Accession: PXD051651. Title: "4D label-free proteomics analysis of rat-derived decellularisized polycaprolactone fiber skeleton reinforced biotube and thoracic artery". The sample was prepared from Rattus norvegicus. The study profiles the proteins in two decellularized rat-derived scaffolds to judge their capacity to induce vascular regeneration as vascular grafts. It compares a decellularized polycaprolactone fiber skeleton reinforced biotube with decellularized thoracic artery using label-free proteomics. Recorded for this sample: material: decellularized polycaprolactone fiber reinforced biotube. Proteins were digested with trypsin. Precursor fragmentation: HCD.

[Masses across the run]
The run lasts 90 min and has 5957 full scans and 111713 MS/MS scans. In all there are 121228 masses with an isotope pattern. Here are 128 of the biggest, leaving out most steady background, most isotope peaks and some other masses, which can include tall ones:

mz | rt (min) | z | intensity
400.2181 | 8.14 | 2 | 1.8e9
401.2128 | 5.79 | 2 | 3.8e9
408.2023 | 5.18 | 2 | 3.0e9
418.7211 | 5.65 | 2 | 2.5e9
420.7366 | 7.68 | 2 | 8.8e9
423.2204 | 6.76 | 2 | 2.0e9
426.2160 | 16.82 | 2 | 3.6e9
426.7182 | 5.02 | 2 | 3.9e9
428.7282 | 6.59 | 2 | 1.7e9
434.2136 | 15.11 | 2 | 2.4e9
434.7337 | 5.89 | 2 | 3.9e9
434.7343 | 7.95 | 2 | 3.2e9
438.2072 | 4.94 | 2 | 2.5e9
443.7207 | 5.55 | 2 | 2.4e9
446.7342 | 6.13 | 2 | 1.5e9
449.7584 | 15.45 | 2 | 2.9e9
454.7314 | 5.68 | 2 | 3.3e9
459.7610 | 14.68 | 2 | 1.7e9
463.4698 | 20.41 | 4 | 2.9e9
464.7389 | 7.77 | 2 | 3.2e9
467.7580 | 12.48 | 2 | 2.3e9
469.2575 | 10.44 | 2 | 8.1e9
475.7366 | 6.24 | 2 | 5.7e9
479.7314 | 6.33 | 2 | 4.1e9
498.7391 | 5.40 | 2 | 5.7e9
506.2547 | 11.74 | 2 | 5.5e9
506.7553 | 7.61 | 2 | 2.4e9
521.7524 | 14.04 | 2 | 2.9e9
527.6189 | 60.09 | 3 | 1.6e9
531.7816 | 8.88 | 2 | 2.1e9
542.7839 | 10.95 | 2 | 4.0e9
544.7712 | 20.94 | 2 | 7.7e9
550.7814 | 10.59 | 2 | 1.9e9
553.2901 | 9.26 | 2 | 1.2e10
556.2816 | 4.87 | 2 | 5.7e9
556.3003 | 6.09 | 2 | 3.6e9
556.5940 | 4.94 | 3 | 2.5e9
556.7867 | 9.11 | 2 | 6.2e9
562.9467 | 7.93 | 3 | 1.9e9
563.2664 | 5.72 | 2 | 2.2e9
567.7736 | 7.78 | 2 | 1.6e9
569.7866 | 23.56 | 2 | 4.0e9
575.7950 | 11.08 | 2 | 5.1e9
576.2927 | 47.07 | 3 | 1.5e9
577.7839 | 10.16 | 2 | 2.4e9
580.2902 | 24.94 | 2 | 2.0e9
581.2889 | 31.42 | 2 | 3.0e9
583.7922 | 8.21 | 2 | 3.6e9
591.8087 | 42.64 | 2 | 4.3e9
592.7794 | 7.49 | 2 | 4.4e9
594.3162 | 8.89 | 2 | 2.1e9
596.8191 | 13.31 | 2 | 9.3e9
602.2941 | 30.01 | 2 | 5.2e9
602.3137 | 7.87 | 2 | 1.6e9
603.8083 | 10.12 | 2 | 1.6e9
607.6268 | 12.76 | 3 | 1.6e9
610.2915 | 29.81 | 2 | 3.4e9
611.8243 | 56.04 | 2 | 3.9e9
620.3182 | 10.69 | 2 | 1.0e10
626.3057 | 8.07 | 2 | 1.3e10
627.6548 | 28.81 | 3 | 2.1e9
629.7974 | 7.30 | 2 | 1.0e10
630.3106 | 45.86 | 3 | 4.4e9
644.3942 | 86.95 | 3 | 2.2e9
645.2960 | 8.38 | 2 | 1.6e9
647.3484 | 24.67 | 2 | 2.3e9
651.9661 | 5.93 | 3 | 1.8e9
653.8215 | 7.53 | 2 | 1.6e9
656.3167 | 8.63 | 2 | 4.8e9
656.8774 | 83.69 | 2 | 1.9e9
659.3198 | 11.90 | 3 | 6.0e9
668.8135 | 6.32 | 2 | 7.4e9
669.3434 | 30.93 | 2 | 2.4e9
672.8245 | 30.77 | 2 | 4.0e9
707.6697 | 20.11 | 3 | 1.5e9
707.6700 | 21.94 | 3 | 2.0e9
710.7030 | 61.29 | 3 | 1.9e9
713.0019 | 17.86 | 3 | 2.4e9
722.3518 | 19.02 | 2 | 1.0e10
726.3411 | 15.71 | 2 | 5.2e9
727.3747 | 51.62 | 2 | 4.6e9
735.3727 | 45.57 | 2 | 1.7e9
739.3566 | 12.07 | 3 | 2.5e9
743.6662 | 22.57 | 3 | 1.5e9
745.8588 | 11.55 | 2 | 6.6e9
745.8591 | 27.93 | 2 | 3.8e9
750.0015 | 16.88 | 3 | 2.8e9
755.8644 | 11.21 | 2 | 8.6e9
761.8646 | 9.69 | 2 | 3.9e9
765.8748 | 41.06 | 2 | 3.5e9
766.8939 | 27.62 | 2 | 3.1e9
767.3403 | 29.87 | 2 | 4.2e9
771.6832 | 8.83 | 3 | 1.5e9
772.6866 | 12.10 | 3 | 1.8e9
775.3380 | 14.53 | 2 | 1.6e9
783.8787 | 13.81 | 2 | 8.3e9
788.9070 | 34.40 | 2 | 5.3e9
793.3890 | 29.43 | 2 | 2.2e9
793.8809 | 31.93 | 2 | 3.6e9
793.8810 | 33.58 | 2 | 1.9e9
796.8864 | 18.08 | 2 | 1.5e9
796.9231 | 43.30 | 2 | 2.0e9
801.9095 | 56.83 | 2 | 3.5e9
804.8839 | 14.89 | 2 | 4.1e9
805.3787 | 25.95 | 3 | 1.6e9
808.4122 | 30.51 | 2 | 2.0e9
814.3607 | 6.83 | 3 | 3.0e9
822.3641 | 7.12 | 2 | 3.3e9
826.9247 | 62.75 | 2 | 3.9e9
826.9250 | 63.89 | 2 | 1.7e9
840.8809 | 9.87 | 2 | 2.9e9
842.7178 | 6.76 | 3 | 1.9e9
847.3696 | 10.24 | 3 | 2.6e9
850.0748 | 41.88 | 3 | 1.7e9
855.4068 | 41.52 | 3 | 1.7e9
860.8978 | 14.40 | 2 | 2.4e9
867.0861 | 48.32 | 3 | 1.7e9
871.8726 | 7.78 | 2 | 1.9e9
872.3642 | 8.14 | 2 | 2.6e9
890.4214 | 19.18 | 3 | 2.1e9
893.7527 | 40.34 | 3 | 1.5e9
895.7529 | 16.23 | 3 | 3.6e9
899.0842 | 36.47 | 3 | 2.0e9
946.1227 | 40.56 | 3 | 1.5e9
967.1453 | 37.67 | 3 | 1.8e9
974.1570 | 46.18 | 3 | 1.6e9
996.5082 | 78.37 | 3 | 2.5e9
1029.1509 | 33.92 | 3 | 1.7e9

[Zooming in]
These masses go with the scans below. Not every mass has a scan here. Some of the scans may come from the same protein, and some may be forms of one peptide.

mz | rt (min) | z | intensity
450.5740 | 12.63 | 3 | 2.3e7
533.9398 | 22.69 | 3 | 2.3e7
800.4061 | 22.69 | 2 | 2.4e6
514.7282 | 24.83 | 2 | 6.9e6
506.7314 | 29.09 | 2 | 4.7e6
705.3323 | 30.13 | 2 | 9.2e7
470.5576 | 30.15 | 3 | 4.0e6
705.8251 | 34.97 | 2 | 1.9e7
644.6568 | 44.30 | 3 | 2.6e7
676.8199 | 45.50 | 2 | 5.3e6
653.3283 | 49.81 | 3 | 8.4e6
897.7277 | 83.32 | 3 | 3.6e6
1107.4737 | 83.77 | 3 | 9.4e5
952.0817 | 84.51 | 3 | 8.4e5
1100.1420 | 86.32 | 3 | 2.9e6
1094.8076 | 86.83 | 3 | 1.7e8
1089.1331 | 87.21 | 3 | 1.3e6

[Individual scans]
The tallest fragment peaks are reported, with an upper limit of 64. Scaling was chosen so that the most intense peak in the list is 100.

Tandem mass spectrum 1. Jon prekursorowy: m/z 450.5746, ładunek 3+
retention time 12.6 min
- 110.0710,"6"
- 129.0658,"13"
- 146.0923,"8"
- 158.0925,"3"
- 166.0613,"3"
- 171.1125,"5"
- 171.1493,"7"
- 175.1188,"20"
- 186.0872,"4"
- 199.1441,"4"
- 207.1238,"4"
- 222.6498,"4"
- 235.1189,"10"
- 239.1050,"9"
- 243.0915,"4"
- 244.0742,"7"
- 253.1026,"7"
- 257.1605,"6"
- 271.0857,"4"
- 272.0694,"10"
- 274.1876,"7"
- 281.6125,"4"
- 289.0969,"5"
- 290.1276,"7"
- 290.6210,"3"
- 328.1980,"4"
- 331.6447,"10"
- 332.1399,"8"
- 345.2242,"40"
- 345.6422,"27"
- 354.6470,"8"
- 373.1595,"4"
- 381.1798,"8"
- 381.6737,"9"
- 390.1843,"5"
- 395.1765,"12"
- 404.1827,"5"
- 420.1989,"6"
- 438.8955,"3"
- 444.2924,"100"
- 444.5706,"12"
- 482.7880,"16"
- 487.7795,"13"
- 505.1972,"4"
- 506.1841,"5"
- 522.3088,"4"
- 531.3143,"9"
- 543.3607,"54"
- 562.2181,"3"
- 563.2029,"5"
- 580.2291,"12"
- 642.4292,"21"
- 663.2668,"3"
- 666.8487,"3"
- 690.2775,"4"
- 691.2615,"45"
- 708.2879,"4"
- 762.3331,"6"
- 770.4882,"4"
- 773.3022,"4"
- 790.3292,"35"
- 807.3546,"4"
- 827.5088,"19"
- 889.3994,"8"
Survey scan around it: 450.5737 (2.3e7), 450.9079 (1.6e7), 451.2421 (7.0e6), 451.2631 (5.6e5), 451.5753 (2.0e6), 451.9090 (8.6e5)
Fragment annotation: imm H at 110.0710, y(1)-NH3 at 158.0925, int(VA) at 171.1125, int(VV-CO) at 171.1493, y(1) at 175.1188, int(GQ) at 186.0872, int(VV) at 199.1441, int(PH-CO) at 207.1238, y(4)^2+ at 222.6498, int(PH) at 235.1189, b(4)-H2O^2+ at 253.1026, y(2)-NH3 at 257.1605, b(2)-H2O at 271.0857, b(2)-NH3 at 272.0694, y(2) at 274.1876, b(5)-H2O^2+ at 281.6125, b(2) at 289.0969, b(5)^2+ at 290.6210, y(3)-NH3 at 328.1980, y(3) at 345.2242, b(6)-H2O^2+ at 345.6422, b(6)^2+ at 354.6470, b(7)-H2O^2+ at 395.1765, b(7)^2+ at 404.1827, int(PHGQ) at 420.1989, y(4) at 444.2924, parent-H2O^3+ at 444.5706, y(9)^2+ at 482.7880, b(4)-H2O at 505.1972, b(4)-NH3 at 506.1841, y(10)^2+ at 531.3143, y(5) at 543.3607, b(5)-H2O at 562.2181, b(5)-NH3 at 563.2029, b(5) at 580.2291, y(6) at 642.4292, b(6)-H2O at 690.2775, b(6)-NH3 at 691.2615, b(6) at 708.2879, y(7) at 770.4882, b(7)-NH3 at 790.3292, b(7) at 807.3546, y(8) at 827.5088, b(8)-NH3 at 889.3994
Interpretation: QC(+57.02)PHGQVVVAVR
Conf.: very high
From: Dermatopontin (Predicted), isoform CRA_a (Dpt, A0A096MJF1)

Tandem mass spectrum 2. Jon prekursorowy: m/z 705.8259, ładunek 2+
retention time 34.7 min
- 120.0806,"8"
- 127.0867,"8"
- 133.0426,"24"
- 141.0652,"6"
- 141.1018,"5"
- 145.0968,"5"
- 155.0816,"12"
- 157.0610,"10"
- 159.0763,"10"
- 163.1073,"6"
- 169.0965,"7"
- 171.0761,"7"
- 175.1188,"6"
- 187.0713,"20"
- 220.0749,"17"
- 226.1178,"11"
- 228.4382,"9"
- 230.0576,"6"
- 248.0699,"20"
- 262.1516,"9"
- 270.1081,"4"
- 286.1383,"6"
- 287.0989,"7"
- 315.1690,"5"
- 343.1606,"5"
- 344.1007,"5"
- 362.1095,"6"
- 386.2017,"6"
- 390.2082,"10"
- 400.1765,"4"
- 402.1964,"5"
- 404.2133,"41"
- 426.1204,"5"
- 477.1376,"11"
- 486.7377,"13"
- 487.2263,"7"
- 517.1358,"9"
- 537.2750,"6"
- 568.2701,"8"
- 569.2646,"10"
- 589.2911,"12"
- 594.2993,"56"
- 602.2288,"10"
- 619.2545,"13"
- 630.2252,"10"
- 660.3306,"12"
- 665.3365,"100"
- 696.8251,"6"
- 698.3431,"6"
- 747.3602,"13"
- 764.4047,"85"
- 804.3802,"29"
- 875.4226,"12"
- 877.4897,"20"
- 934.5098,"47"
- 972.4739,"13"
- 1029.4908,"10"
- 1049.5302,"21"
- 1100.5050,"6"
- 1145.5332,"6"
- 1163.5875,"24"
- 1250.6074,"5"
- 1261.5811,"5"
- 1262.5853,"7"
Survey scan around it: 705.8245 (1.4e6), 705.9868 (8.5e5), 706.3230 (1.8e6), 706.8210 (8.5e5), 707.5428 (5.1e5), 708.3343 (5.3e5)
Fragment annotation: imm F at 120.0806, a(1) at 133.0426, y(1) at 175.1188, a(2) at 220.0749, b(2)-H2O at 230.0576, b(2) at 248.0699, y(2) at 262.1516, int(N(+0.98)GL) at 286.1383, int(NN(+0.98)G) at 287.0989, b(3)-H2O at 344.1007, b(3) at 362.1095, y(3) at 390.2082, b(4) at 477.1376, b(5)-NH3 at 517.1358, y(4) at 537.2750, y(5) at 594.2993, b(6)-NH3 at 630.2252, y(6) at 665.3365, parent-H2O^2+ at 696.8251, y(7) at 764.4047, y(8) at 877.4897, y(9) at 934.5098, y(10) at 1049.5302, y(11) at 1163.5875, y(12) at 1250.6074
Interpretation: C(+57.02)SNN(+0.98)GLVAGFQSR
Conf.: very high
From: Dermatopontin (Predicted), isoform CRA_a (Dpt, A0A096MJF1)

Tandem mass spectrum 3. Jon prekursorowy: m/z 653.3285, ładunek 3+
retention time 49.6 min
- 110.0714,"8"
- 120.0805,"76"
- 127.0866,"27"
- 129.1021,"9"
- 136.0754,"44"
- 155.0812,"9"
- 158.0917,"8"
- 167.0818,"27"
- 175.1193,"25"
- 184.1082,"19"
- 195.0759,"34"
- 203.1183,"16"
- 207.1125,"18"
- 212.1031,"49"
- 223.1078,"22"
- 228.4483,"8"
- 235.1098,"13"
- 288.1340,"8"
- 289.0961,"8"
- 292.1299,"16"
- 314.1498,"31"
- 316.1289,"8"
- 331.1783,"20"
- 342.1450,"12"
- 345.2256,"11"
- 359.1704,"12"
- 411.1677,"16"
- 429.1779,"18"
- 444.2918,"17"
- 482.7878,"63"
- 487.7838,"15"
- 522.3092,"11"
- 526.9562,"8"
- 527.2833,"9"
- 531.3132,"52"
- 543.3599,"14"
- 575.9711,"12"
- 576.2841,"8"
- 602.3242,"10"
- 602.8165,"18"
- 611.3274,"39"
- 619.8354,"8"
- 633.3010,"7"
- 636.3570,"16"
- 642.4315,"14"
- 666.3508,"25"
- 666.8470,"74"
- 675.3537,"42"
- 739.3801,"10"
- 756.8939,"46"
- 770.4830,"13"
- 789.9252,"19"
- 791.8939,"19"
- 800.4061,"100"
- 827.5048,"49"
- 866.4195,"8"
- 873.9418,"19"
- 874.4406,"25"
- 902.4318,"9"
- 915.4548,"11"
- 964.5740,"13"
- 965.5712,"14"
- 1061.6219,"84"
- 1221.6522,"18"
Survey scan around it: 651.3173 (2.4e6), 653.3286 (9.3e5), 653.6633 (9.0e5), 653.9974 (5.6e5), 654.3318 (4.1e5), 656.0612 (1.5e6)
Against scan 1, this peptide measures about 608.26 Da heavier. Recurring here: that scan's y(3), y(4), y(5), y(6), y(7), y(8), y(9)^2+ and y(10)^2+.
Fragment annotation: imm H at 110.0714, imm F at 120.0805, a(1) at 127.0866, imm Y at 136.0754, b(1) at 155.0812, y(1)-NH3 at 158.0917, y(1) at 175.1193, a(2) at 184.1082, b(2)-NH3 at 195.0759, int(FS-CO) at 207.1125, b(2) at 212.1031, int(FS) at 235.1098, int(QC(+57.02)) at 289.0961, int(YQ) at 292.1299, a(3) at 331.1783, b(3)-NH3 at 342.1450, y(3) at 345.2256, b(3) at 359.1704, b(4)-NH3 at 429.1779, y(4) at 444.2918, y(9)^2+ at 482.7878, y(10)^2+ at 531.3132, y(5) at 543.3599, y(11)-NH3^2+ at 602.8165, y(11)^2+ at 611.3274, y(6) at 642.4315, y(12)-NH3^2+ at 666.8470, y(12)^2+ at 675.3537, y(13)^2+ at 756.8939, y(7) at 770.4830, y(14)-NH3^2+ at 791.8939, y(14)^2+ at 800.4061, y(8) at 827.5048, y(15)^2+ at 873.9418, y(15)^2+ iso1 at 874.4406, y(9) at 964.5740, y(9) iso1 at 965.5712, y(10) at 1061.6219, y(11) at 1221.6522
Interpretation: (+26.02)-QGFSYQC(+57.02)PHGQVVVAVR
Conf.: high
From: Dermatopontin (Predicted), isoform CRA_a (Dpt, A0A096MJF1)

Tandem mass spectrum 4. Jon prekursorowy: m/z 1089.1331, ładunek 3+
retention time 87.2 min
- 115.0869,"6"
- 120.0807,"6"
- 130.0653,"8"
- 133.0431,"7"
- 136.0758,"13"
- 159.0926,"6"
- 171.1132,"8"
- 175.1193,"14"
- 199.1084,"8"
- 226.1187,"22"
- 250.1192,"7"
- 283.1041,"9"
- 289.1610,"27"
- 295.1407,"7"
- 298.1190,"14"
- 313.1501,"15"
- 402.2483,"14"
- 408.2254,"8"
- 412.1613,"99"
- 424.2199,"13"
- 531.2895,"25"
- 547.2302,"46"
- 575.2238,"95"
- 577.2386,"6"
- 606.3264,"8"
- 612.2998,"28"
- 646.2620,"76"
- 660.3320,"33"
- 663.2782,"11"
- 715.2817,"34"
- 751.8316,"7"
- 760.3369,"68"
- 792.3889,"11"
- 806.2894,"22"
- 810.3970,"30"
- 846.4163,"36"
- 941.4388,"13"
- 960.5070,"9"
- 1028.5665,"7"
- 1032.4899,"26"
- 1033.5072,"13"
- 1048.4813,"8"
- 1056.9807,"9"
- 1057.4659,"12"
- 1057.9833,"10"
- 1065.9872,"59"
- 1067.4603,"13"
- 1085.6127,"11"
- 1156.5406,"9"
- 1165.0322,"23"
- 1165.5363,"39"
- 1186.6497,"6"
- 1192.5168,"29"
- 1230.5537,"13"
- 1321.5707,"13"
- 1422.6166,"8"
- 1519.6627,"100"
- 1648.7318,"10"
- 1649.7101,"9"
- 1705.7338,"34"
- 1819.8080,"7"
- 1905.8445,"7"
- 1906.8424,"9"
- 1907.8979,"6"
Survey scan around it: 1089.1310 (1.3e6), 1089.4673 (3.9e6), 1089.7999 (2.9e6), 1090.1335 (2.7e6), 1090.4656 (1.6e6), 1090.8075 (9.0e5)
Fragment annotation: imm C(cam) at 133.0431, imm Y at 136.0758, imm W at 159.0926, int(LG) at 171.1132, y(1) at 175.1193, int(PT) at 199.1084, int(PQ) at 226.1187, y(2) at 289.1610, int(PQS-H2O) at 295.1407, b(2) at 298.1190, int(PQS) at 313.1501, y(3) at 402.2483, b(3) at 412.1613, int(PTPQ) at 424.2199, y(4) at 531.2895, a(4) at 547.2302, b(4) at 575.2238, int(PQSLGE) at 612.2998, b(5) at 646.2620, y(5) at 660.3320, y(11)-NH3^2+ at 751.8316, y(11)^2+ at 760.3369, b(6) at 806.2894, y(6) at 846.4163, y(7) at 1032.4899, y(17)-H2O^2+ at 1056.9807, y(17)-NH3^2+ at 1057.4659, y(17)^2+ at 1065.9872, y(19)^2+ at 1165.0322, y(19)^2+ iso1 at 1165.5363, y(8) at 1192.5168, y(20)^2+ at 1230.5537, y(9) at 1321.5707, y(10) at 1422.6166, y(11) at 1519.6627, y(13) at 1705.7338, y(15) at 1905.8445, y(15) iso1 at 1906.8424
Interpretation: (-17.03)-QWNYAC(+57.02)MPTPQSLGEPTEC(+57.02)WWEEINR
Conf.: very high
From: Dermatopontin (Predicted), isoform CRA_a (Dpt, A0A096MJF1)

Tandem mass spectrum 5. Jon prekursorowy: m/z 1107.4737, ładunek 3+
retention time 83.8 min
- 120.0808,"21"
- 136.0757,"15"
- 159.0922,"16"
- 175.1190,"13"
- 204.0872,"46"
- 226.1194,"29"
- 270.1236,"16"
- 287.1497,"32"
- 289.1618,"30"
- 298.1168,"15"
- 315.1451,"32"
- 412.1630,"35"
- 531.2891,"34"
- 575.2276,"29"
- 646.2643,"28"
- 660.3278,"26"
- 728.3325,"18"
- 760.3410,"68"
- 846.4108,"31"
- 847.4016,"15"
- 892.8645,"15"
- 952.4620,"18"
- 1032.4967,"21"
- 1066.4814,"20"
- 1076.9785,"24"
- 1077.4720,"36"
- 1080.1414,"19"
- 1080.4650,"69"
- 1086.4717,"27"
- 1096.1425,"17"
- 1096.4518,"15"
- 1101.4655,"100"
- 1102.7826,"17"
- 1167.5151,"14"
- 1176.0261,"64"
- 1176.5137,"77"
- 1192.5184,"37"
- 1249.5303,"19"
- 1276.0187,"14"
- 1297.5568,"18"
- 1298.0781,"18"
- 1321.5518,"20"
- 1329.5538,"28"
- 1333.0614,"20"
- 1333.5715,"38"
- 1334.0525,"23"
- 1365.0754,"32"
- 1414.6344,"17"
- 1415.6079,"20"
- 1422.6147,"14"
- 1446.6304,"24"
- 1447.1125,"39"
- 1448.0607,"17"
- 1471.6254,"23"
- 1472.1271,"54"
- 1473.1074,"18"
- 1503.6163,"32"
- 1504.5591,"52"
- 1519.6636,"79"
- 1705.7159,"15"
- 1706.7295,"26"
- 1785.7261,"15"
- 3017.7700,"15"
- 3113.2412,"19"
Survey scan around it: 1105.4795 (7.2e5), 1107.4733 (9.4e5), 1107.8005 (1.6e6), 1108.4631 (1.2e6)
Relative to scan 4, the neutral mass is about 55.02 Da heavier. Shared peaks include scan 4's y(5), y(6), y(7), y(8), y(9), y(10), y(11) and y(11)^2+.
Fragment annotation: imm Y at 136.0757, imm W at 159.0922, y(1) at 175.1190, int(PQ) at 226.1194, a(2) at 287.1497, y(2) at 289.1618, b(2)-NH3 at 298.1168, b(2) at 315.1451, b(3)-NH3 at 412.1630, y(4) at 531.2891, b(4)-NH3 at 575.2276, b(5)-NH3 at 646.2643, y(5) at 660.3278, y(11)^2+ at 760.3410, y(6) at 846.4108, y(7) at 1032.4967, y(17)^2+ at 1076.9785, y(17)^2+ iso1 at 1077.4720, parent-H2O^3+ at 1101.4655, y(19)-NH3^2+ at 1167.5151, y(19)^2+ at 1176.0261, y(8) at 1192.5184, y(20)^2+ at 1249.5303, y(21)-CH4SO^2+ at 1297.5568, y(9) at 1321.5518, y(21)^2+ at 1329.5538, y(22)^2+ at 1365.0754, y(10) at 1422.6147, y(23)^2+ at 1446.6304, y(24)-CH4SO^2+ at 1471.6254, y(24)-CH4SO^2+ iso1 at 1472.1271, y(24)^2+ at 1503.6163, y(11) at 1519.6636
Interpretation: QWNYAC(+57.02)M(+15.99)PTPQSLGEPTEC(+57.02)WWEEINR with a sodium ion in place of a proton (+21.982 Da); the site is not settled
Conf.: high
From: Dermatopontin (Predicted), isoform CRA_a (Dpt, A0A096MJF1)

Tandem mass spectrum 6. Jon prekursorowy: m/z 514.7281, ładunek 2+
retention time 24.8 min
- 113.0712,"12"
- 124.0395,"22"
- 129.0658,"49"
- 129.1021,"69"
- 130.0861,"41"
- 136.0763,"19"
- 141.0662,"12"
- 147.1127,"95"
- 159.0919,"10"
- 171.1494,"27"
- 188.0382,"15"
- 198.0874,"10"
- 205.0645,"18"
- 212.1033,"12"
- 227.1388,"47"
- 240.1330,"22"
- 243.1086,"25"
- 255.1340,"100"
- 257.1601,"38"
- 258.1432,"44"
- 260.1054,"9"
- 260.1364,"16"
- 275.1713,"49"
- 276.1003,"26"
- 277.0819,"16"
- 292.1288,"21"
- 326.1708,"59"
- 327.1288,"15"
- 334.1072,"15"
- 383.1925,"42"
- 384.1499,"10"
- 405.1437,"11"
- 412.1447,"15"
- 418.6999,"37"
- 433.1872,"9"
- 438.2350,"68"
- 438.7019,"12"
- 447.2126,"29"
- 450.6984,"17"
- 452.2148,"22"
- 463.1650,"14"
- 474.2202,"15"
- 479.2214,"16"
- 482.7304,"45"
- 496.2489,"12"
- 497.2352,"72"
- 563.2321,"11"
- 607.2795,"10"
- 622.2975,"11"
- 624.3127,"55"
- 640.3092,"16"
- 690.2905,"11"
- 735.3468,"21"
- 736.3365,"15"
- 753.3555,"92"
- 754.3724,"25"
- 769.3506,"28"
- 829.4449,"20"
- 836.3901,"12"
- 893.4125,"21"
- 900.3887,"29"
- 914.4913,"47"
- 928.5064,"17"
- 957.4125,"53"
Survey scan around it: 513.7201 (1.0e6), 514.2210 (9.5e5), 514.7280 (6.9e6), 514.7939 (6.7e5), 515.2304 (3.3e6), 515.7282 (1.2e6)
Fragment annotation: b(2) at 129.0658, y(1)-H2O at 129.1021, y(1)-NH3 at 130.0861, imm Y at 136.0763, y(1) at 147.1127, imm W at 159.0919, b(3)-CH4SO at 212.1033, y(2)-H2O at 257.1601, y(2)-NH3 at 258.1432, y(2) at 275.1713, b(3) at 276.1003, int(GM(+15.99)E) at 334.1072, b(4) at 405.1437, y(6)-CH4SO^2+ at 418.6999, y(3) at 438.2350, y(6)^2+ at 450.6984, int(M(+15.99)EW) at 463.1650, parent-CH4SO^2+ at 482.7304, y(4) at 624.3127, b(6)-CH4SO at 690.2905, y(5)-H2O at 735.3468, y(5)-NH3 at 736.3365, y(5) at 753.3555, y(6)-CH4SO at 836.3901, y(7)-CH4SO at 893.4125, y(6) at 900.3887, y(7) at 957.4125
Interpretation: AGM(+15.99)EWYQK
Conf.: very high
From: Dermatopontin (Predicted), isoform CRA_a (Dpt, A0A096MJF1)

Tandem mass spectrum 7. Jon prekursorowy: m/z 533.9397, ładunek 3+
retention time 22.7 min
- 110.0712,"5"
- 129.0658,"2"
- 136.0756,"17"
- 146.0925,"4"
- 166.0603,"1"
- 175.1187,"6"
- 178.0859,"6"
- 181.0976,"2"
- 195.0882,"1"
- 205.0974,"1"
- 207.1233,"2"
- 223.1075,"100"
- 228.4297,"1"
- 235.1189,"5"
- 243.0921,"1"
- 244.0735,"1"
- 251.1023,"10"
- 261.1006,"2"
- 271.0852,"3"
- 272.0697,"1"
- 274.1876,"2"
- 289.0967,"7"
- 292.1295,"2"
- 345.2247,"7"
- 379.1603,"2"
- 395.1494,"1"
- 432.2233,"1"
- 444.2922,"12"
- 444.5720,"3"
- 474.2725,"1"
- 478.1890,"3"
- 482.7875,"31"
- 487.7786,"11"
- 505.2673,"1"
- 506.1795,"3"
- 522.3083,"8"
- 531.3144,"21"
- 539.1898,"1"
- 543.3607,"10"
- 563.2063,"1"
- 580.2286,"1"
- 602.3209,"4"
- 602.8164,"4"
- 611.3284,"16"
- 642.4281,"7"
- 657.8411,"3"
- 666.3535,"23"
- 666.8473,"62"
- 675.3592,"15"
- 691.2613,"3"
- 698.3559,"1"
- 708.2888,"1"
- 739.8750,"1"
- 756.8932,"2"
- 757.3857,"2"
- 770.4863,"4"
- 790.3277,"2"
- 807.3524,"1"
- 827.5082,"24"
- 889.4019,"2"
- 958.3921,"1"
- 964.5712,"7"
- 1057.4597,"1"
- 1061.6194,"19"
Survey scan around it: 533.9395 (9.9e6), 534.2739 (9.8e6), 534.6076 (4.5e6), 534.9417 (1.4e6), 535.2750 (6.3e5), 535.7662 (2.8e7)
Compared with scan 1, this peptide measures about 250.10 Da heavier. Shared peaks include that scan's y(3), y(4), y(5), y(6), y(7), y(8), y(9)^2+ and y(10)^2+. Moved by the same mass: that scan's b(2) to 539.1898 (b(4) here), b(7) to 1057.4597 (b(9) here).
Fragment annotation: imm H at 110.0712, imm Y at 136.0756, y(1) at 175.1187, int(HG) at 195.0882, int(PH-CO) at 207.1233, a(2) at 223.1075, int(PH) at 235.1189, b(2) at 251.1023, int(QC(+57.02)-CO) at 261.1006, y(2) at 274.1876, int(QC(+57.02)) at 289.0967, int(YQ) at 292.1295, y(3) at 345.2247, b(3) at 379.1603, int(C(+57.02)PH) at 395.1494, y(4) at 444.2922, y(9)-NH3^2+ at 474.2725, y(9)^2+ at 482.7875, y(10)^2+ at 531.3144, b(4) at 539.1898, y(5) at 543.3607, y(11)-NH3^2+ at 602.8164, y(11)^2+ at 611.3284, y(6) at 642.4281, y(12)-NH3^2+ at 666.8473, y(12)^2+ at 675.3592, y(13)^2+ at 756.8932, y(7) at 770.4863, y(8) at 827.5082, y(9) at 964.5712, b(9) at 1057.4597, y(10) at 1061.6194
Interpretation: SYQC(+57.02)PHGQVVVAVR
Conf.: very high
From: Dermatopontin (Predicted), isoform CRA_a (Dpt, A0A096MJF1)

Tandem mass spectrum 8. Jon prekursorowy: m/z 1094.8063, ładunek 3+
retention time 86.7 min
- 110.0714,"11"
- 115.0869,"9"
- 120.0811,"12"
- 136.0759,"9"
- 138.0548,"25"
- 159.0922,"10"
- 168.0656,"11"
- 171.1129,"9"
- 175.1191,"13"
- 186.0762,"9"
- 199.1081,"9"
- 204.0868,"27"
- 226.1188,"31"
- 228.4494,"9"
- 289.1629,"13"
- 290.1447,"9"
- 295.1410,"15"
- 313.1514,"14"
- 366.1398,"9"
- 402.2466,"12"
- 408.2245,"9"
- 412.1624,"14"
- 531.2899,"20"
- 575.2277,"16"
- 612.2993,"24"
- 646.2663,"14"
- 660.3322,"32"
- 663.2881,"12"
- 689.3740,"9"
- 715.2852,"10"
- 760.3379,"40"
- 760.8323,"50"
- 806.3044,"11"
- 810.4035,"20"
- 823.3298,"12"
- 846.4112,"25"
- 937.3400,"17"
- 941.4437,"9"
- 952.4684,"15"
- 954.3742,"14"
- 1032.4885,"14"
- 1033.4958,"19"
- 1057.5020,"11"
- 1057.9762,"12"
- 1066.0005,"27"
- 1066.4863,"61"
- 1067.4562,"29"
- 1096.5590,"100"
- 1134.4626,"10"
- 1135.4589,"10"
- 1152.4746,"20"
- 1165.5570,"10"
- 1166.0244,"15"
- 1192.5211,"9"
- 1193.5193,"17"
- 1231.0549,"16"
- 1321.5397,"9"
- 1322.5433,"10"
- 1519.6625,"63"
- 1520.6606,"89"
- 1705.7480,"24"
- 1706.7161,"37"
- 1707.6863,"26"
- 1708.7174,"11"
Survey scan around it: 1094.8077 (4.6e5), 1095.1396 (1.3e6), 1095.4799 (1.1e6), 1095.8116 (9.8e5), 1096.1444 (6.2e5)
Relative to scan 4, this peptide measures about 17.02 Da heavier. The peaks in common include that scan's y(4), y(5), y(6), y(7), y(8), y(11), y(11)^2+ and y(13). Moved by the same mass: scan 4's b(5) to 663.2881.
Fragment annotation: imm Y at 136.0759, imm W at 159.0922, y(1) at 175.1191, y(2) at 289.1629, int(PQS-H2O) at 295.1410, int(PQS) at 313.1514, y(3) at 402.2466, b(3)-NH3 at 412.1624, y(4) at 531.2899, b(4)-NH3 at 575.2277, int(PQSLGE) at 612.2993, b(5)-NH3 at 646.2663, y(5) at 660.3322, b(5) at 663.2881, y(11)^2+ at 760.3379, b(6)-NH3 at 806.3044, b(6) at 823.3298, y(6) at 846.4112, b(7)-NH3 at 937.3400, b(7) at 954.3742, y(7) at 1032.4885, y(7) iso1 at 1033.4958, b(9)-H2O at 1134.4626, b(9)-H2O iso1 at 1135.4589, b(9) at 1152.4746, y(8) at 1192.5211, y(11) at 1519.6625, y(11) iso1 at 1520.6606, y(13) at 1705.7480
Interpretation: QWNYAC(+57.02)MPTPQSLGEPTEC(+57.02)WWEEINR
Conf.: very high
From: Dermatopontin (Predicted), isoform CRA_a (Dpt, A0A096MJF1)

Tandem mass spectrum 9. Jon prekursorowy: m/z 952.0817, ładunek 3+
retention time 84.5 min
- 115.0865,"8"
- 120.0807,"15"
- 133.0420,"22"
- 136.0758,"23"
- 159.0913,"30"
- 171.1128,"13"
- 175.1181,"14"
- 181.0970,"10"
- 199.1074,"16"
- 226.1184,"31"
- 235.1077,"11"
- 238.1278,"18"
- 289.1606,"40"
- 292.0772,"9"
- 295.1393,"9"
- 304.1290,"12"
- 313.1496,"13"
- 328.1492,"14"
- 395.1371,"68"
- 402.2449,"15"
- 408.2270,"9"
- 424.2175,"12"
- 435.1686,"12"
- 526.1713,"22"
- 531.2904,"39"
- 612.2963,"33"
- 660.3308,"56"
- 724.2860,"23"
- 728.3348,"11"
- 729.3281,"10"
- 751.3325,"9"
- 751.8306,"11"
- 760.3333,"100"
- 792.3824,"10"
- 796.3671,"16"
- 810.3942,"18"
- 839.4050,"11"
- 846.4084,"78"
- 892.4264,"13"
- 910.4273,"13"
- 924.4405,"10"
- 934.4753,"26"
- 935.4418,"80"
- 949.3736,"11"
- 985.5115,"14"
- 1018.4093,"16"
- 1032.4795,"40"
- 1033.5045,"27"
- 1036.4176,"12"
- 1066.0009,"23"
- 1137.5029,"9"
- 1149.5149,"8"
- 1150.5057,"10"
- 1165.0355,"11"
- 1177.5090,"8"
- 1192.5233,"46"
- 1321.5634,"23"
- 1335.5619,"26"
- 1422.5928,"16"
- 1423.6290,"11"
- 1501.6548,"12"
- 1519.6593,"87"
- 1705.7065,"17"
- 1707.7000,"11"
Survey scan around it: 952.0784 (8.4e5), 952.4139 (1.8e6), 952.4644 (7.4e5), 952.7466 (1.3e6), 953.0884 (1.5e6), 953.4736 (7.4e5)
Relative to scan 8, the neutral mass is about 428.17 Da lighter. Shared peaks include scan 8's y(3), y(4), y(5), y(6), y(7), y(8), y(11) and y(11)^2+. Shifted by that mass: scan 8's b(5) to 235.1077 (b(2) here), b(9) to 724.2860 (b(6) here).
Fragment annotation: imm C(cam) at 133.0420, imm Y at 136.0758, imm W at 159.0913, int(LG) at 171.1128, y(1) at 175.1181, int(PT-H2O) at 181.0970, int(PT) at 199.1074, int(PQ) at 226.1184, b(2) at 235.1077, y(2) at 289.1606, int(C(+57.02)M) at 292.0772, int(PQS-H2O) at 295.1393, int(PQS) at 313.1496, int(EPT) at 328.1492, b(3) at 395.1371, y(3) at 402.2449, int(PTPQ) at 424.2175, b(4) at 526.1713, y(4) at 531.2904, int(PQSLGE) at 612.2963, y(5) at 660.3308, b(6) at 724.2860, y(11)-H2O^2+ at 751.3325, y(11)-NH3^2+ at 751.8306, y(11)^2+ at 760.3333, y(6) at 846.4084, b(8) at 949.3736, b(9)-H2O at 1018.4093, y(7) at 1032.4795, b(9) at 1036.4176, y(17)^2+ at 1066.0009, b(10) at 1149.5149, y(19)^2+ at 1165.0355, y(8) at 1192.5233, y(9) at 1321.5634, b(12) at 1335.5619, y(10) at 1422.5928, y(11)-H2O at 1501.6548, y(11) at 1519.6593, y(13) at 1705.7065
Interpretation: YAC(+57.02)MPTPQSLGEPTEC(+57.02)WWEEINR
Conf.: very high
From: Dermatopontin (Predicted), isoform CRA_a (Dpt, A0A096MJF1)

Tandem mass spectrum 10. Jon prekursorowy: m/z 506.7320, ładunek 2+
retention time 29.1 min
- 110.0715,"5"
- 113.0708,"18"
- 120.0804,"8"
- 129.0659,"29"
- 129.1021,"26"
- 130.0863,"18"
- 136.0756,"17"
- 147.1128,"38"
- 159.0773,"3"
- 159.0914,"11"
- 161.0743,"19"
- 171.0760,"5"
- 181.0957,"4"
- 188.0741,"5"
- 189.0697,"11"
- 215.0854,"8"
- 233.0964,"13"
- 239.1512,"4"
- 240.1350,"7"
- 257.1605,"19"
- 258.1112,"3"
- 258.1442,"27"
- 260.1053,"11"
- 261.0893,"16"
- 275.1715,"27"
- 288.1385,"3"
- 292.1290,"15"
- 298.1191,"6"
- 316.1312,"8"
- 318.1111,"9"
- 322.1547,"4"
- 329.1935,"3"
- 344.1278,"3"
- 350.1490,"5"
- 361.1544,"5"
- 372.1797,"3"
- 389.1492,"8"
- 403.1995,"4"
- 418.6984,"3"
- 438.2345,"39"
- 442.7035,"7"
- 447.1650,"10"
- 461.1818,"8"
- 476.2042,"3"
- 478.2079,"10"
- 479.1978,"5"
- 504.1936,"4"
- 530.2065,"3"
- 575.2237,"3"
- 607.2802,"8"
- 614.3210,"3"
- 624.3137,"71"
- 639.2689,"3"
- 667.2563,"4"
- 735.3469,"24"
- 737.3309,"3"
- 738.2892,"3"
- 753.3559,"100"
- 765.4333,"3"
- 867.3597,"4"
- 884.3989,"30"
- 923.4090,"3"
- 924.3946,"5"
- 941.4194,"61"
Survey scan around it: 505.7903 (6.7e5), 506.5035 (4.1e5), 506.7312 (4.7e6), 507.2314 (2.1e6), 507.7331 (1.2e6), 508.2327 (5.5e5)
Against scan 6, the neutral mass is about 15.99 Da lighter. Recurring here: scan 6's b(2), y(1), y(2), y(3), y(4) and y(5). Moved by the same mass, divided by the ion's charge: that scan's b(3) to 260.1053, b(4) to 389.1492, y(6) to 884.3989, y(6)^2+ to 442.7035, y(7) to 941.4194.
Fragment annotation: b(2) at 129.0659, y(1)-H2O at 129.1021, y(1)-NH3 at 130.0863, imm Y at 136.0756, y(1) at 147.1128, imm W at 159.0914, int(GM-CO) at 161.0743, int(GM) at 189.0697, int(ME-CO) at 233.0964, y(2)-H2O at 257.1605, y(2)-NH3 at 258.1442, b(3) at 260.1053, int(ME) at 261.0893, y(2) at 275.1715, int(YQ) at 292.1290, int(EW-H2O) at 298.1191, int(EW) at 316.1312, int(GME) at 318.1111, int(WY-CO) at 322.1547, int(WY) at 350.1490, a(4) at 361.1544, b(4) at 389.1492, y(3) at 438.2345, y(6)^2+ at 442.7035, int(WYQ) at 478.2079, int(GMEW) at 504.1936, b(5) at 575.2237, y(4) at 624.3137, y(5)-H2O at 735.3469, b(6) at 738.2892, y(5) at 753.3559, y(6) at 884.3989, y(7)-H2O at 923.4090, y(7)-NH3 at 924.3946, y(7) at 941.4194
Interpretation: AGMEWYQK
Conf.: very high
From: Dermatopontin (Predicted), isoform CRA_a (Dpt, A0A096MJF1)

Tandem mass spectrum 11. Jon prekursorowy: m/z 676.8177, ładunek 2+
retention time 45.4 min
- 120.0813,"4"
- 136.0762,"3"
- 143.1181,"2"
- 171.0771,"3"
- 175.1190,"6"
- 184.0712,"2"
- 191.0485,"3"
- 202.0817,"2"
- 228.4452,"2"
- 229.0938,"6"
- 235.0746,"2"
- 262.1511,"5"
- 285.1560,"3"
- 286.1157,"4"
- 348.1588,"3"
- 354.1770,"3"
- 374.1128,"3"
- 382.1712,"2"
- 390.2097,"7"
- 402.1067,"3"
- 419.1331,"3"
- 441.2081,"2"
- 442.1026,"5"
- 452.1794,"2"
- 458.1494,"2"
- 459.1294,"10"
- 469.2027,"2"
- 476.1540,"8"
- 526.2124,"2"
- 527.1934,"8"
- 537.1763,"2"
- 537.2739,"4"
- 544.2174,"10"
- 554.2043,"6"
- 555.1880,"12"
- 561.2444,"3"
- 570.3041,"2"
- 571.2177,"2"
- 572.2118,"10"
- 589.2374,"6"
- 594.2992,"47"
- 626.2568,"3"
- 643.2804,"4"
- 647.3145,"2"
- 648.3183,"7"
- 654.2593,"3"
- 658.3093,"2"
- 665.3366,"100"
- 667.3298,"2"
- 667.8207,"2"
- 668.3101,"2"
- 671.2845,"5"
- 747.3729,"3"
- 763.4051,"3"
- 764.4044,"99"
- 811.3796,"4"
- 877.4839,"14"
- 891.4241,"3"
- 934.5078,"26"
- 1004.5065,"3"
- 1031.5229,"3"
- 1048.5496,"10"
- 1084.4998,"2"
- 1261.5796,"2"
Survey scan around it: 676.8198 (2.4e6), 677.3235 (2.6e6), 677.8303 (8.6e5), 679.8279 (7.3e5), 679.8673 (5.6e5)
Relative to scan 2, the neutral mass is about 58.02 Da lighter. The peaks in common include scan 2's y(2), y(3), y(4), y(5), y(6), y(7), y(8) and y(9).
Fragment annotation: imm F at 120.0813, y(1) at 175.1190, int(SN-H2O) at 184.0712, b(2) at 191.0485, int(SN) at 202.0817, int(NN) at 229.0938, y(2) at 262.1511, int(NGL) at 285.1560, int(NNG) at 286.1157, y(3) at 390.2097, b(4)-NH3 at 402.1067, b(4) at 419.1331, b(5)-H2O at 458.1494, b(5)-NH3 at 459.1294, b(5) at 476.1540, y(4) at 537.2739, a(6) at 561.2444, b(6)-NH3 at 572.2118, b(6) at 589.2374, y(5) at 594.2992, y(6) at 665.3366, parent-H2O^2+ at 667.8207, parent-NH3^2+ at 668.3101, b(7)-NH3 at 671.2845, y(7)-NH3 at 747.3729, y(7) at 764.4044, y(8) at 877.4839, y(9) at 934.5078, y(10)-NH3 at 1031.5229, y(10) at 1048.5496
Interpretation: CSNNGLVAGFQSR
Conf.: high
From: Dermatopontin (Predicted), isoform CRA_a (Dpt, A0A096MJF1)

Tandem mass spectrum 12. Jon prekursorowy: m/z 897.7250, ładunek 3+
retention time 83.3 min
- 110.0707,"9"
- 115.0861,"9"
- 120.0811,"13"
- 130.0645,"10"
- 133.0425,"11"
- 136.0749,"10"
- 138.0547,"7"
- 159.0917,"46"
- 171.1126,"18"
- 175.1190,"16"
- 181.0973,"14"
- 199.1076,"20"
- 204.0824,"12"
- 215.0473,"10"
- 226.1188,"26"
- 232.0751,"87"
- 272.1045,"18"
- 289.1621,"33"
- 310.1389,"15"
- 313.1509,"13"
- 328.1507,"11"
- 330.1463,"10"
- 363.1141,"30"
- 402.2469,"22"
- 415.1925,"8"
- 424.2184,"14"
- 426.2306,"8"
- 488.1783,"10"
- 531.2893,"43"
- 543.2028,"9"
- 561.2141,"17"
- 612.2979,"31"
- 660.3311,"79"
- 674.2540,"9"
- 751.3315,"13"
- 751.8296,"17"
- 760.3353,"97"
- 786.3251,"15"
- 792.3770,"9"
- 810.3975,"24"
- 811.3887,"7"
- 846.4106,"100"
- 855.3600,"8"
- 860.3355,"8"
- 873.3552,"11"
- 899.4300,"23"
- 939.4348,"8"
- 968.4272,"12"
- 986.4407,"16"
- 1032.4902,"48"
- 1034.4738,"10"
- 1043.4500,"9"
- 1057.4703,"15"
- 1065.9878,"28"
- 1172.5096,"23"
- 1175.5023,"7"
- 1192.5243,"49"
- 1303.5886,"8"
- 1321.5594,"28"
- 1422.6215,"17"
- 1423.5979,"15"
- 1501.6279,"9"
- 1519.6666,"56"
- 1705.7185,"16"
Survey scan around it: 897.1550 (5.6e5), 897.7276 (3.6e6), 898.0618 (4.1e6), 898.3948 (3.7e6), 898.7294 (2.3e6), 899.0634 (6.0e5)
Compared with scan 9, this peptide measures about 163.07 Da lighter. Recurring here: that scan's y(7), y(8), y(9), y(10), y(11), y(11)^2+, y(13) and y(17)^2+. Shifted by that mass: scan 9's b(6) to 561.2141 (b(5) here), b(9) to 873.3552 (b(8) here), b(10) to 986.4407 (b(9) here), b(12) to 1172.5096 (b(11) here).
Fragment annotation: imm C(cam) at 133.0425, imm W at 159.0917, int(LG) at 171.1126, y(1) at 175.1190, int(PT-H2O) at 181.0973, int(PT) at 199.1076, a(2) at 204.0824, int(PQ) at 226.1188, b(2) at 232.0751, y(2) at 289.1621, int(EPT-H2O) at 310.1389, int(PQS) at 313.1509, int(EPT) at 328.1507, int(MPT) at 330.1463, b(3) at 363.1141, y(3) at 402.2469, y(6)-NH3^2+ at 415.1925, int(PTPQ) at 424.2184, int(PTEC(+57.02)) at 488.1783, y(4) at 531.2893, b(5)-H2O at 543.2028, b(5) at 561.2141, int(PQSLGE) at 612.2979, y(5) at 660.3311, y(11)-H2O^2+ at 751.3315, y(11)-NH3^2+ at 751.8296, y(11)^2+ at 760.3353, b(7) at 786.3251, y(6) at 846.4106, b(8)-H2O at 855.3600, int(PTEC(+57.02)WW) at 860.3355, b(8) at 873.3552, b(9)-H2O at 968.4272, b(9) at 986.4407, y(7) at 1032.4902, b(10) at 1043.4500, y(17)-NH3^2+ at 1057.4703, y(17)^2+ at 1065.9878, b(11) at 1172.5096, y(8)-NH3 at 1175.5023, y(8) at 1192.5243, y(9) at 1321.5594, y(10) at 1422.6215, y(11) at 1519.6666, y(13) at 1705.7185
Interpretation: AC(+57.02)MPTPQSLGEPTEC(+57.02)WWEEINR
Conf.: very high
From: Dermatopontin (Predicted), isoform CRA_a (Dpt, A0A096MJF1)

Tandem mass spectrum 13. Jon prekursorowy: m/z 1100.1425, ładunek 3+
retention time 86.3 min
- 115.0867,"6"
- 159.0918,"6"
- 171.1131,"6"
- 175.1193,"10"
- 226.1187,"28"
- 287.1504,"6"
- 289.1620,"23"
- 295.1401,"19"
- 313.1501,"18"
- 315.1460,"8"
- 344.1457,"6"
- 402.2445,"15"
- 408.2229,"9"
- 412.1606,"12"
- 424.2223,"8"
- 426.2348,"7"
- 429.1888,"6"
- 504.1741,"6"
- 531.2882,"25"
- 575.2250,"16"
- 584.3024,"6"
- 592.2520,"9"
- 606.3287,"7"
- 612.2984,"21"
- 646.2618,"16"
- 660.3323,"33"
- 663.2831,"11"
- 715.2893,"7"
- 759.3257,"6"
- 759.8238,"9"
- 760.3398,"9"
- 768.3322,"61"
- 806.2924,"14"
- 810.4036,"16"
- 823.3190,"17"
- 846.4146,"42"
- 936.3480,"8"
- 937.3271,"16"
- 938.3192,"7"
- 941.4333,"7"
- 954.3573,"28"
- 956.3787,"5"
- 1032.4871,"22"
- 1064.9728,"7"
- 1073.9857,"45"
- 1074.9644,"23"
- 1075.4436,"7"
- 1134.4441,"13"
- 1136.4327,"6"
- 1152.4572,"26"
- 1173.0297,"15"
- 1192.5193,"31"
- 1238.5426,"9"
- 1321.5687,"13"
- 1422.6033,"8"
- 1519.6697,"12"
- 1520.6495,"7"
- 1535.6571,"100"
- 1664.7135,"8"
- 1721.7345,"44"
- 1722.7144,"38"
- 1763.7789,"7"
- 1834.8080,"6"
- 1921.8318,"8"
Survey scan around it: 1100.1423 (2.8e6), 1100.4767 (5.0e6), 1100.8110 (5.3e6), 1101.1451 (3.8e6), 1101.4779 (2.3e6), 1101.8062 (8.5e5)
Relative to scan 8, the neutral mass is about 16.01 Da heavier. The peaks in common include that scan's y(1), y(2), y(3), y(4), y(5), y(6), y(7) and y(8). Moved by the same mass, divided by the ion's charge: scan 8's y(11) to 1535.6571, y(11)^2+ to 768.3322, y(13) to 1721.7345.
Fragment annotation: imm W at 159.0918, int(LG) at 171.1131, y(1) at 175.1193, int(PQ) at 226.1187, a(2) at 287.1504, y(2) at 289.1620, int(PQS-H2O) at 295.1401, int(PQS) at 313.1501, b(2) at 315.1460, int(EP(+15.99)T) at 344.1457, y(3) at 402.2445, b(3)-NH3 at 412.1606, int(PTPQ) at 424.2223, int(PQSL) at 426.2348, b(3) at 429.1888, int(P(+15.99)TEC(+57.02)) at 504.1741, y(4) at 531.2882, b(4)-NH3 at 575.2250, b(4) at 592.2520, int(PQSLGE) at 612.2984, b(5)-NH3 at 646.2618, y(5) at 660.3323, b(5) at 663.2831, y(11)-H2O^2+ at 759.3257, y(11)-NH3^2+ at 759.8238, y(11)^2+ at 768.3322, b(6)-NH3 at 806.2924, b(6) at 823.3190, y(6) at 846.4146, b(7)-H2O at 936.3480, b(7)-NH3 at 937.3271, b(7) at 954.3573, y(7) at 1032.4871, y(17)-H2O^2+ at 1064.9728, y(17)^2+ at 1073.9857, b(9)-H2O at 1134.4441, b(9) at 1152.4572, y(19)^2+ at 1173.0297, y(8) at 1192.5193, y(20)^2+ at 1238.5426, y(9) at 1321.5687, y(10) at 1422.6033, y(11) at 1535.6571, y(12) at 1664.7135, y(13) at 1721.7345, b(15) at 1763.7789, y(14) at 1834.8080, y(15) at 1921.8318
Interpretation: QWNYAC(+57.02)MPTPQSLGEP(+15.99)TEC(+57.02)WWEEINR
Conf.: very high
From: Dermatopontin (Predicted), isoform CRA_a (Dpt, A0A096MJF1)

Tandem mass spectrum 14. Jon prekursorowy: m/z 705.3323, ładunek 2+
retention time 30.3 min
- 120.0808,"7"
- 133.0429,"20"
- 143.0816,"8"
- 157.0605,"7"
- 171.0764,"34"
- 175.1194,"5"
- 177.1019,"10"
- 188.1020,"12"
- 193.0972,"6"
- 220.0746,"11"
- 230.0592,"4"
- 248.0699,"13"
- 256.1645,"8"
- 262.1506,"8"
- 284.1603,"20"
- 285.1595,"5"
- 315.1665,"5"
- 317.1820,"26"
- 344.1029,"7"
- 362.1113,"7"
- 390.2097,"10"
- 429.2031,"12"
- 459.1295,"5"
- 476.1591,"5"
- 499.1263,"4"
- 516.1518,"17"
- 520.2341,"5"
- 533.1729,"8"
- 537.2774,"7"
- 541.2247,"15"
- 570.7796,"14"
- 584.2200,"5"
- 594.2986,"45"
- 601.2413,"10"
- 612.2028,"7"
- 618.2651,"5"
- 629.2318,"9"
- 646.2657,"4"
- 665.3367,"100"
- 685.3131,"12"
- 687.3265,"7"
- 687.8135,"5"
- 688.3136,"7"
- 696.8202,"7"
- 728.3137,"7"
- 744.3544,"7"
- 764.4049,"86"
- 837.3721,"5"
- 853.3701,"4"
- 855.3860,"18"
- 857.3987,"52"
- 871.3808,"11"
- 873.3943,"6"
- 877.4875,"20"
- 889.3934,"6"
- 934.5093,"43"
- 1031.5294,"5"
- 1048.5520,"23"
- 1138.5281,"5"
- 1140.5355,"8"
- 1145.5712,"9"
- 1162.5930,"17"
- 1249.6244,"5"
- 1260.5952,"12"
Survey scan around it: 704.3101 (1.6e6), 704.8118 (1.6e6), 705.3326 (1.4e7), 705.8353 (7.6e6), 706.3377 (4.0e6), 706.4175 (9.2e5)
Against scan 11, this peptide measures about 57.03 Da heavier. Shared peaks include scan 11's y(3), y(4), y(5), y(6), y(7), y(8), y(9) and y(10). Moved by the same mass: that scan's b(2) to 248.0699, b(4) to 476.1591, b(5) to 533.1729, b(6) to 646.2657.
Fragment annotation: imm F at 120.0808, a(1) at 133.0429, y(1) at 175.1194, a(2) at 220.0746, b(2)-H2O at 230.0592, b(2) at 248.0699, y(2) at 262.1506, b(3)-H2O at 344.1029, b(3) at 362.1113, y(3) at 390.2097, b(4)-NH3 at 459.1295, b(4) at 476.1591, b(5)-NH3 at 516.1518, b(5) at 533.1729, y(4) at 537.2774, y(5) at 594.2986, a(6) at 618.2651, b(6)-NH3 at 629.2318, b(6) at 646.2657, y(6) at 665.3367, parent-NH3^2+ at 696.8202, y(7) at 764.4049, b(9) at 873.3943, y(8) at 877.4875, y(9) at 934.5093, y(10)-NH3 at 1031.5294, y(10) at 1048.5520, y(11)-NH3 at 1145.5712, y(11) at 1162.5930, y(12) at 1249.6244
Interpretation: C(+57.02)SNNGLVAGFQSR
Conf.: very high
From: Dermatopontin (Predicted), isoform CRA_a (Dpt, A0A096MJF1)

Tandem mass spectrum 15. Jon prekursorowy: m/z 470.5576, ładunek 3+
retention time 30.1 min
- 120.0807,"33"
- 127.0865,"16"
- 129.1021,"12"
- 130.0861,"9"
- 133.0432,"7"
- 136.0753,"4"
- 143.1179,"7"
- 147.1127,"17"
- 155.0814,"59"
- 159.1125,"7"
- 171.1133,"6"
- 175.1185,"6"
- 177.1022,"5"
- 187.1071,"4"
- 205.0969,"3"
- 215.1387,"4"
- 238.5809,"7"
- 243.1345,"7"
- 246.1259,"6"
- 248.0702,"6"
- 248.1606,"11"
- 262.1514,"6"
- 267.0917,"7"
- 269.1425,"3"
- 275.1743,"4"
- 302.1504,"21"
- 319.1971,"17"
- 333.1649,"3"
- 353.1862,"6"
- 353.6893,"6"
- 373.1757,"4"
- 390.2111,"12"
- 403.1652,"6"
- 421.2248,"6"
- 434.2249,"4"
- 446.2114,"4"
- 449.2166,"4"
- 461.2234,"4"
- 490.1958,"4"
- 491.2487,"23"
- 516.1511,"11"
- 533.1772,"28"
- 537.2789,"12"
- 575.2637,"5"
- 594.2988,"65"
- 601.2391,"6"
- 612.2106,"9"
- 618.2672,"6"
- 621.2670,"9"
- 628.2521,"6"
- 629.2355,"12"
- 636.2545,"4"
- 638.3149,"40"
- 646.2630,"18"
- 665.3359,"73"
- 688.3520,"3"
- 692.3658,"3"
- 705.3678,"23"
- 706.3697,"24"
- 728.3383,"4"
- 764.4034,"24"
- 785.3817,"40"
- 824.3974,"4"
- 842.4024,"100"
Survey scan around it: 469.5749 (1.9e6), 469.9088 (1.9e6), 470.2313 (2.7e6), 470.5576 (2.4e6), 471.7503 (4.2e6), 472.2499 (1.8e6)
Same neutral mass as scan 14, in a different charge state and at about the same time. The peaks in common include scan 14's b(6), y(1), y(2), y(3), y(4), y(5), y(6) and y(7).
Fragment annotation: imm F at 120.0807, a(1) at 133.0432, y(1) at 175.1185, b(2) at 248.0702, y(2) at 262.1514, y(4)^2+ at 269.1425, y(3) at 390.2111, b(5)-NH3 at 516.1511, b(5) at 533.1772, y(4) at 537.2789, y(5) at 594.2988, a(6) at 618.2672, b(6)-H2O at 628.2521, b(6)-NH3 at 629.2355, b(6) at 646.2630, y(6) at 665.3359, y(7) at 764.4034
Interpretation: C(+57.02)SNNGLVAGFQSR
Conf.: very high
From: Dermatopontin (Predicted), isoform CRA_a (Dpt, A0A096MJF1)

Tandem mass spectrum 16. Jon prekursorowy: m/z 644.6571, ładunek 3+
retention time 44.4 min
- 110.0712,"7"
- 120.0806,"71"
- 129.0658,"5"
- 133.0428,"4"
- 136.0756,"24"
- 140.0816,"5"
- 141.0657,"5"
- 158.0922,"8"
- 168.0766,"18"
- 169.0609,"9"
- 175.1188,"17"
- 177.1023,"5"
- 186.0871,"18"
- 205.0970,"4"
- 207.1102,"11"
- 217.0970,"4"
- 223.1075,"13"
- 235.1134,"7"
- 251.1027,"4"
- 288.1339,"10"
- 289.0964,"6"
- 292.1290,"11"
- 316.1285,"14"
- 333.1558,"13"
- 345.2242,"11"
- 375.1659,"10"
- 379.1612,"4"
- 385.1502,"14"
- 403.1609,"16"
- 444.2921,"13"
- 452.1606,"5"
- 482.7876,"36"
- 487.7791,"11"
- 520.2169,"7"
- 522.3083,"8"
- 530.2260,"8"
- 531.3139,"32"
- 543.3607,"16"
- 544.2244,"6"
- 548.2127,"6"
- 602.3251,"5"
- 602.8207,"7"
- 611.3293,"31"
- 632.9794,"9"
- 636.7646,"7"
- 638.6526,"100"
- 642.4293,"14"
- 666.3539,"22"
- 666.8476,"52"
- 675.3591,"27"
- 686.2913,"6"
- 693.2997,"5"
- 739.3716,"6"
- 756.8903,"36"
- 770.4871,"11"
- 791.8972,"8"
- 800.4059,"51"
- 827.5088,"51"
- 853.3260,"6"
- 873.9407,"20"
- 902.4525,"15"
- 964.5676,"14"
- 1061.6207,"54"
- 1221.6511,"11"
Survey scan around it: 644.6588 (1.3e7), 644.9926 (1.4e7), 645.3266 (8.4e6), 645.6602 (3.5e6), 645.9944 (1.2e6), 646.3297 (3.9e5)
Compared with scan 3, this peptide measures about 26.01 Da lighter. Recurring here: that scan's y(10), y(10)^2+, y(11), y(11)^2+, y(12)^2+, y(13)^2+, y(14)^2+ and y(15)^2+. Moved by the same mass: scan 3's b(2) to 186.0871, b(3) to 333.1558.
Fragment annotation: imm H at 110.0712, imm F at 120.0806, imm C(cam) at 133.0428, imm Y at 136.0756, a(2) at 158.0922, b(2)-H2O at 168.0766, b(2)-NH3 at 169.0609, y(1) at 175.1188, int(GF-CO) at 177.1023, b(2) at 186.0871, int(GF) at 205.0970, int(SY-CO) at 223.1075, int(SY) at 251.1027, int(QC(+57.02)) at 289.0964, int(YQ) at 292.1290, b(3)-NH3 at 316.1285, b(3) at 333.1558, y(3) at 345.2242, int(SYQ) at 379.1612, b(4)-NH3 at 403.1609, y(4) at 444.2921, int(YQC(+57.02)) at 452.1606, y(9)^2+ at 482.7876, y(10)^2+ at 531.3139, y(5) at 543.3607, b(9)-H2O^2+ at 544.2244, y(11)-NH3^2+ at 602.8207, y(11)^2+ at 611.3293, b(11)-H2O^2+ at 636.7646, parent-H2O^3+ at 638.6526, y(6) at 642.4293, y(12)-NH3^2+ at 666.8476, y(12)^2+ at 675.3591, b(12)-H2O^2+ at 686.2913, b(6)-H2O at 693.2997, y(13)^2+ at 756.8903, y(7) at 770.4871, y(14)-NH3^2+ at 791.8972, y(14)^2+ at 800.4059, y(8) at 827.5088, b(7)-H2O at 853.3260, y(15)^2+ at 873.9407, y(16)^2+ at 902.4525, y(9) at 964.5676, y(10) at 1061.6207, y(11) at 1221.6511
Interpretation: QGFSYQC(+57.02)PHGQVVVAVR
Conf.: very high
From: Dermatopontin (Predicted), isoform CRA_a (Dpt, A0A096MJF1)

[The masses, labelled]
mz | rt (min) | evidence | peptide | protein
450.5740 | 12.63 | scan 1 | QC(+57.02)PHGQVVVAVR | Dpt
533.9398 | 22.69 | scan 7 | SYQC(+57.02)PHGQVVVAVR | Dpt
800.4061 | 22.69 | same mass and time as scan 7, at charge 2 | SYQC(+57.02)PHGQVVVAVR | Dpt
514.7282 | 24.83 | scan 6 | AGM(+15.99)EWYQK | Dpt
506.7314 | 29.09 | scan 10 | AGMEWYQK | Dpt
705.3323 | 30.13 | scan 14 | C(+57.02)SNNGLVAGFQSR | Dpt
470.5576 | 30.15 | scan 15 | C(+57.02)SNNGLVAGFQSR | Dpt
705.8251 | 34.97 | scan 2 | C(+57.02)SNN(+0.98)GLVAGFQSR | Dpt
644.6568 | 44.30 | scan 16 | QGFSYQC(+57.02)PHGQVVVAVR | Dpt
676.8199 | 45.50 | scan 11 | CSNNGLVAGFQSR | Dpt
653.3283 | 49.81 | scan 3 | (+26.02)-QGFSYQC(+57.02)PHGQVVVAVR | Dpt
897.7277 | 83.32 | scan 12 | AC(+57.02)MPTPQSLGEPTEC(+57.02)WWEEINR | Dpt
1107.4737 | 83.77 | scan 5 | QWNYAC(+57.02)M(+15.99)PTPQSLGEPTEC(+57.02)WWEEINR with a sodium ion in place of a proton (+21.982 Da) (unlocalised) | Dpt
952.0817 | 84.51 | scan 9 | YAC(+57.02)MPTPQSLGEPTEC(+57.02)WWEEINR | Dpt
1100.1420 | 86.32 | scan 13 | QWNYAC(+57.02)MPTPQSLGEP(+15.99)TEC(+57.02)WWEEINR | Dpt
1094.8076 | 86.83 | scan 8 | QWNYAC(+57.02)MPTPQSLGEPTEC(+57.02)WWEEINR | Dpt
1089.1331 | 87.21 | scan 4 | (-17.03)-QWNYAC(+57.02)MPTPQSLGEPTEC(+57.02)WWEEINR | Dpt

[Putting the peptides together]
- Scans 1, 2, 3, 4, 5, 6, 7, 8, 9, 10, 11, 12, 13, 14, 15 and 16: 8 peptides of Dermatopontin (Predicted), isoform CRA_a (Dpt, A0A096MJF1). These scans cover residues 45-61 and 73-119 of its 202 residues.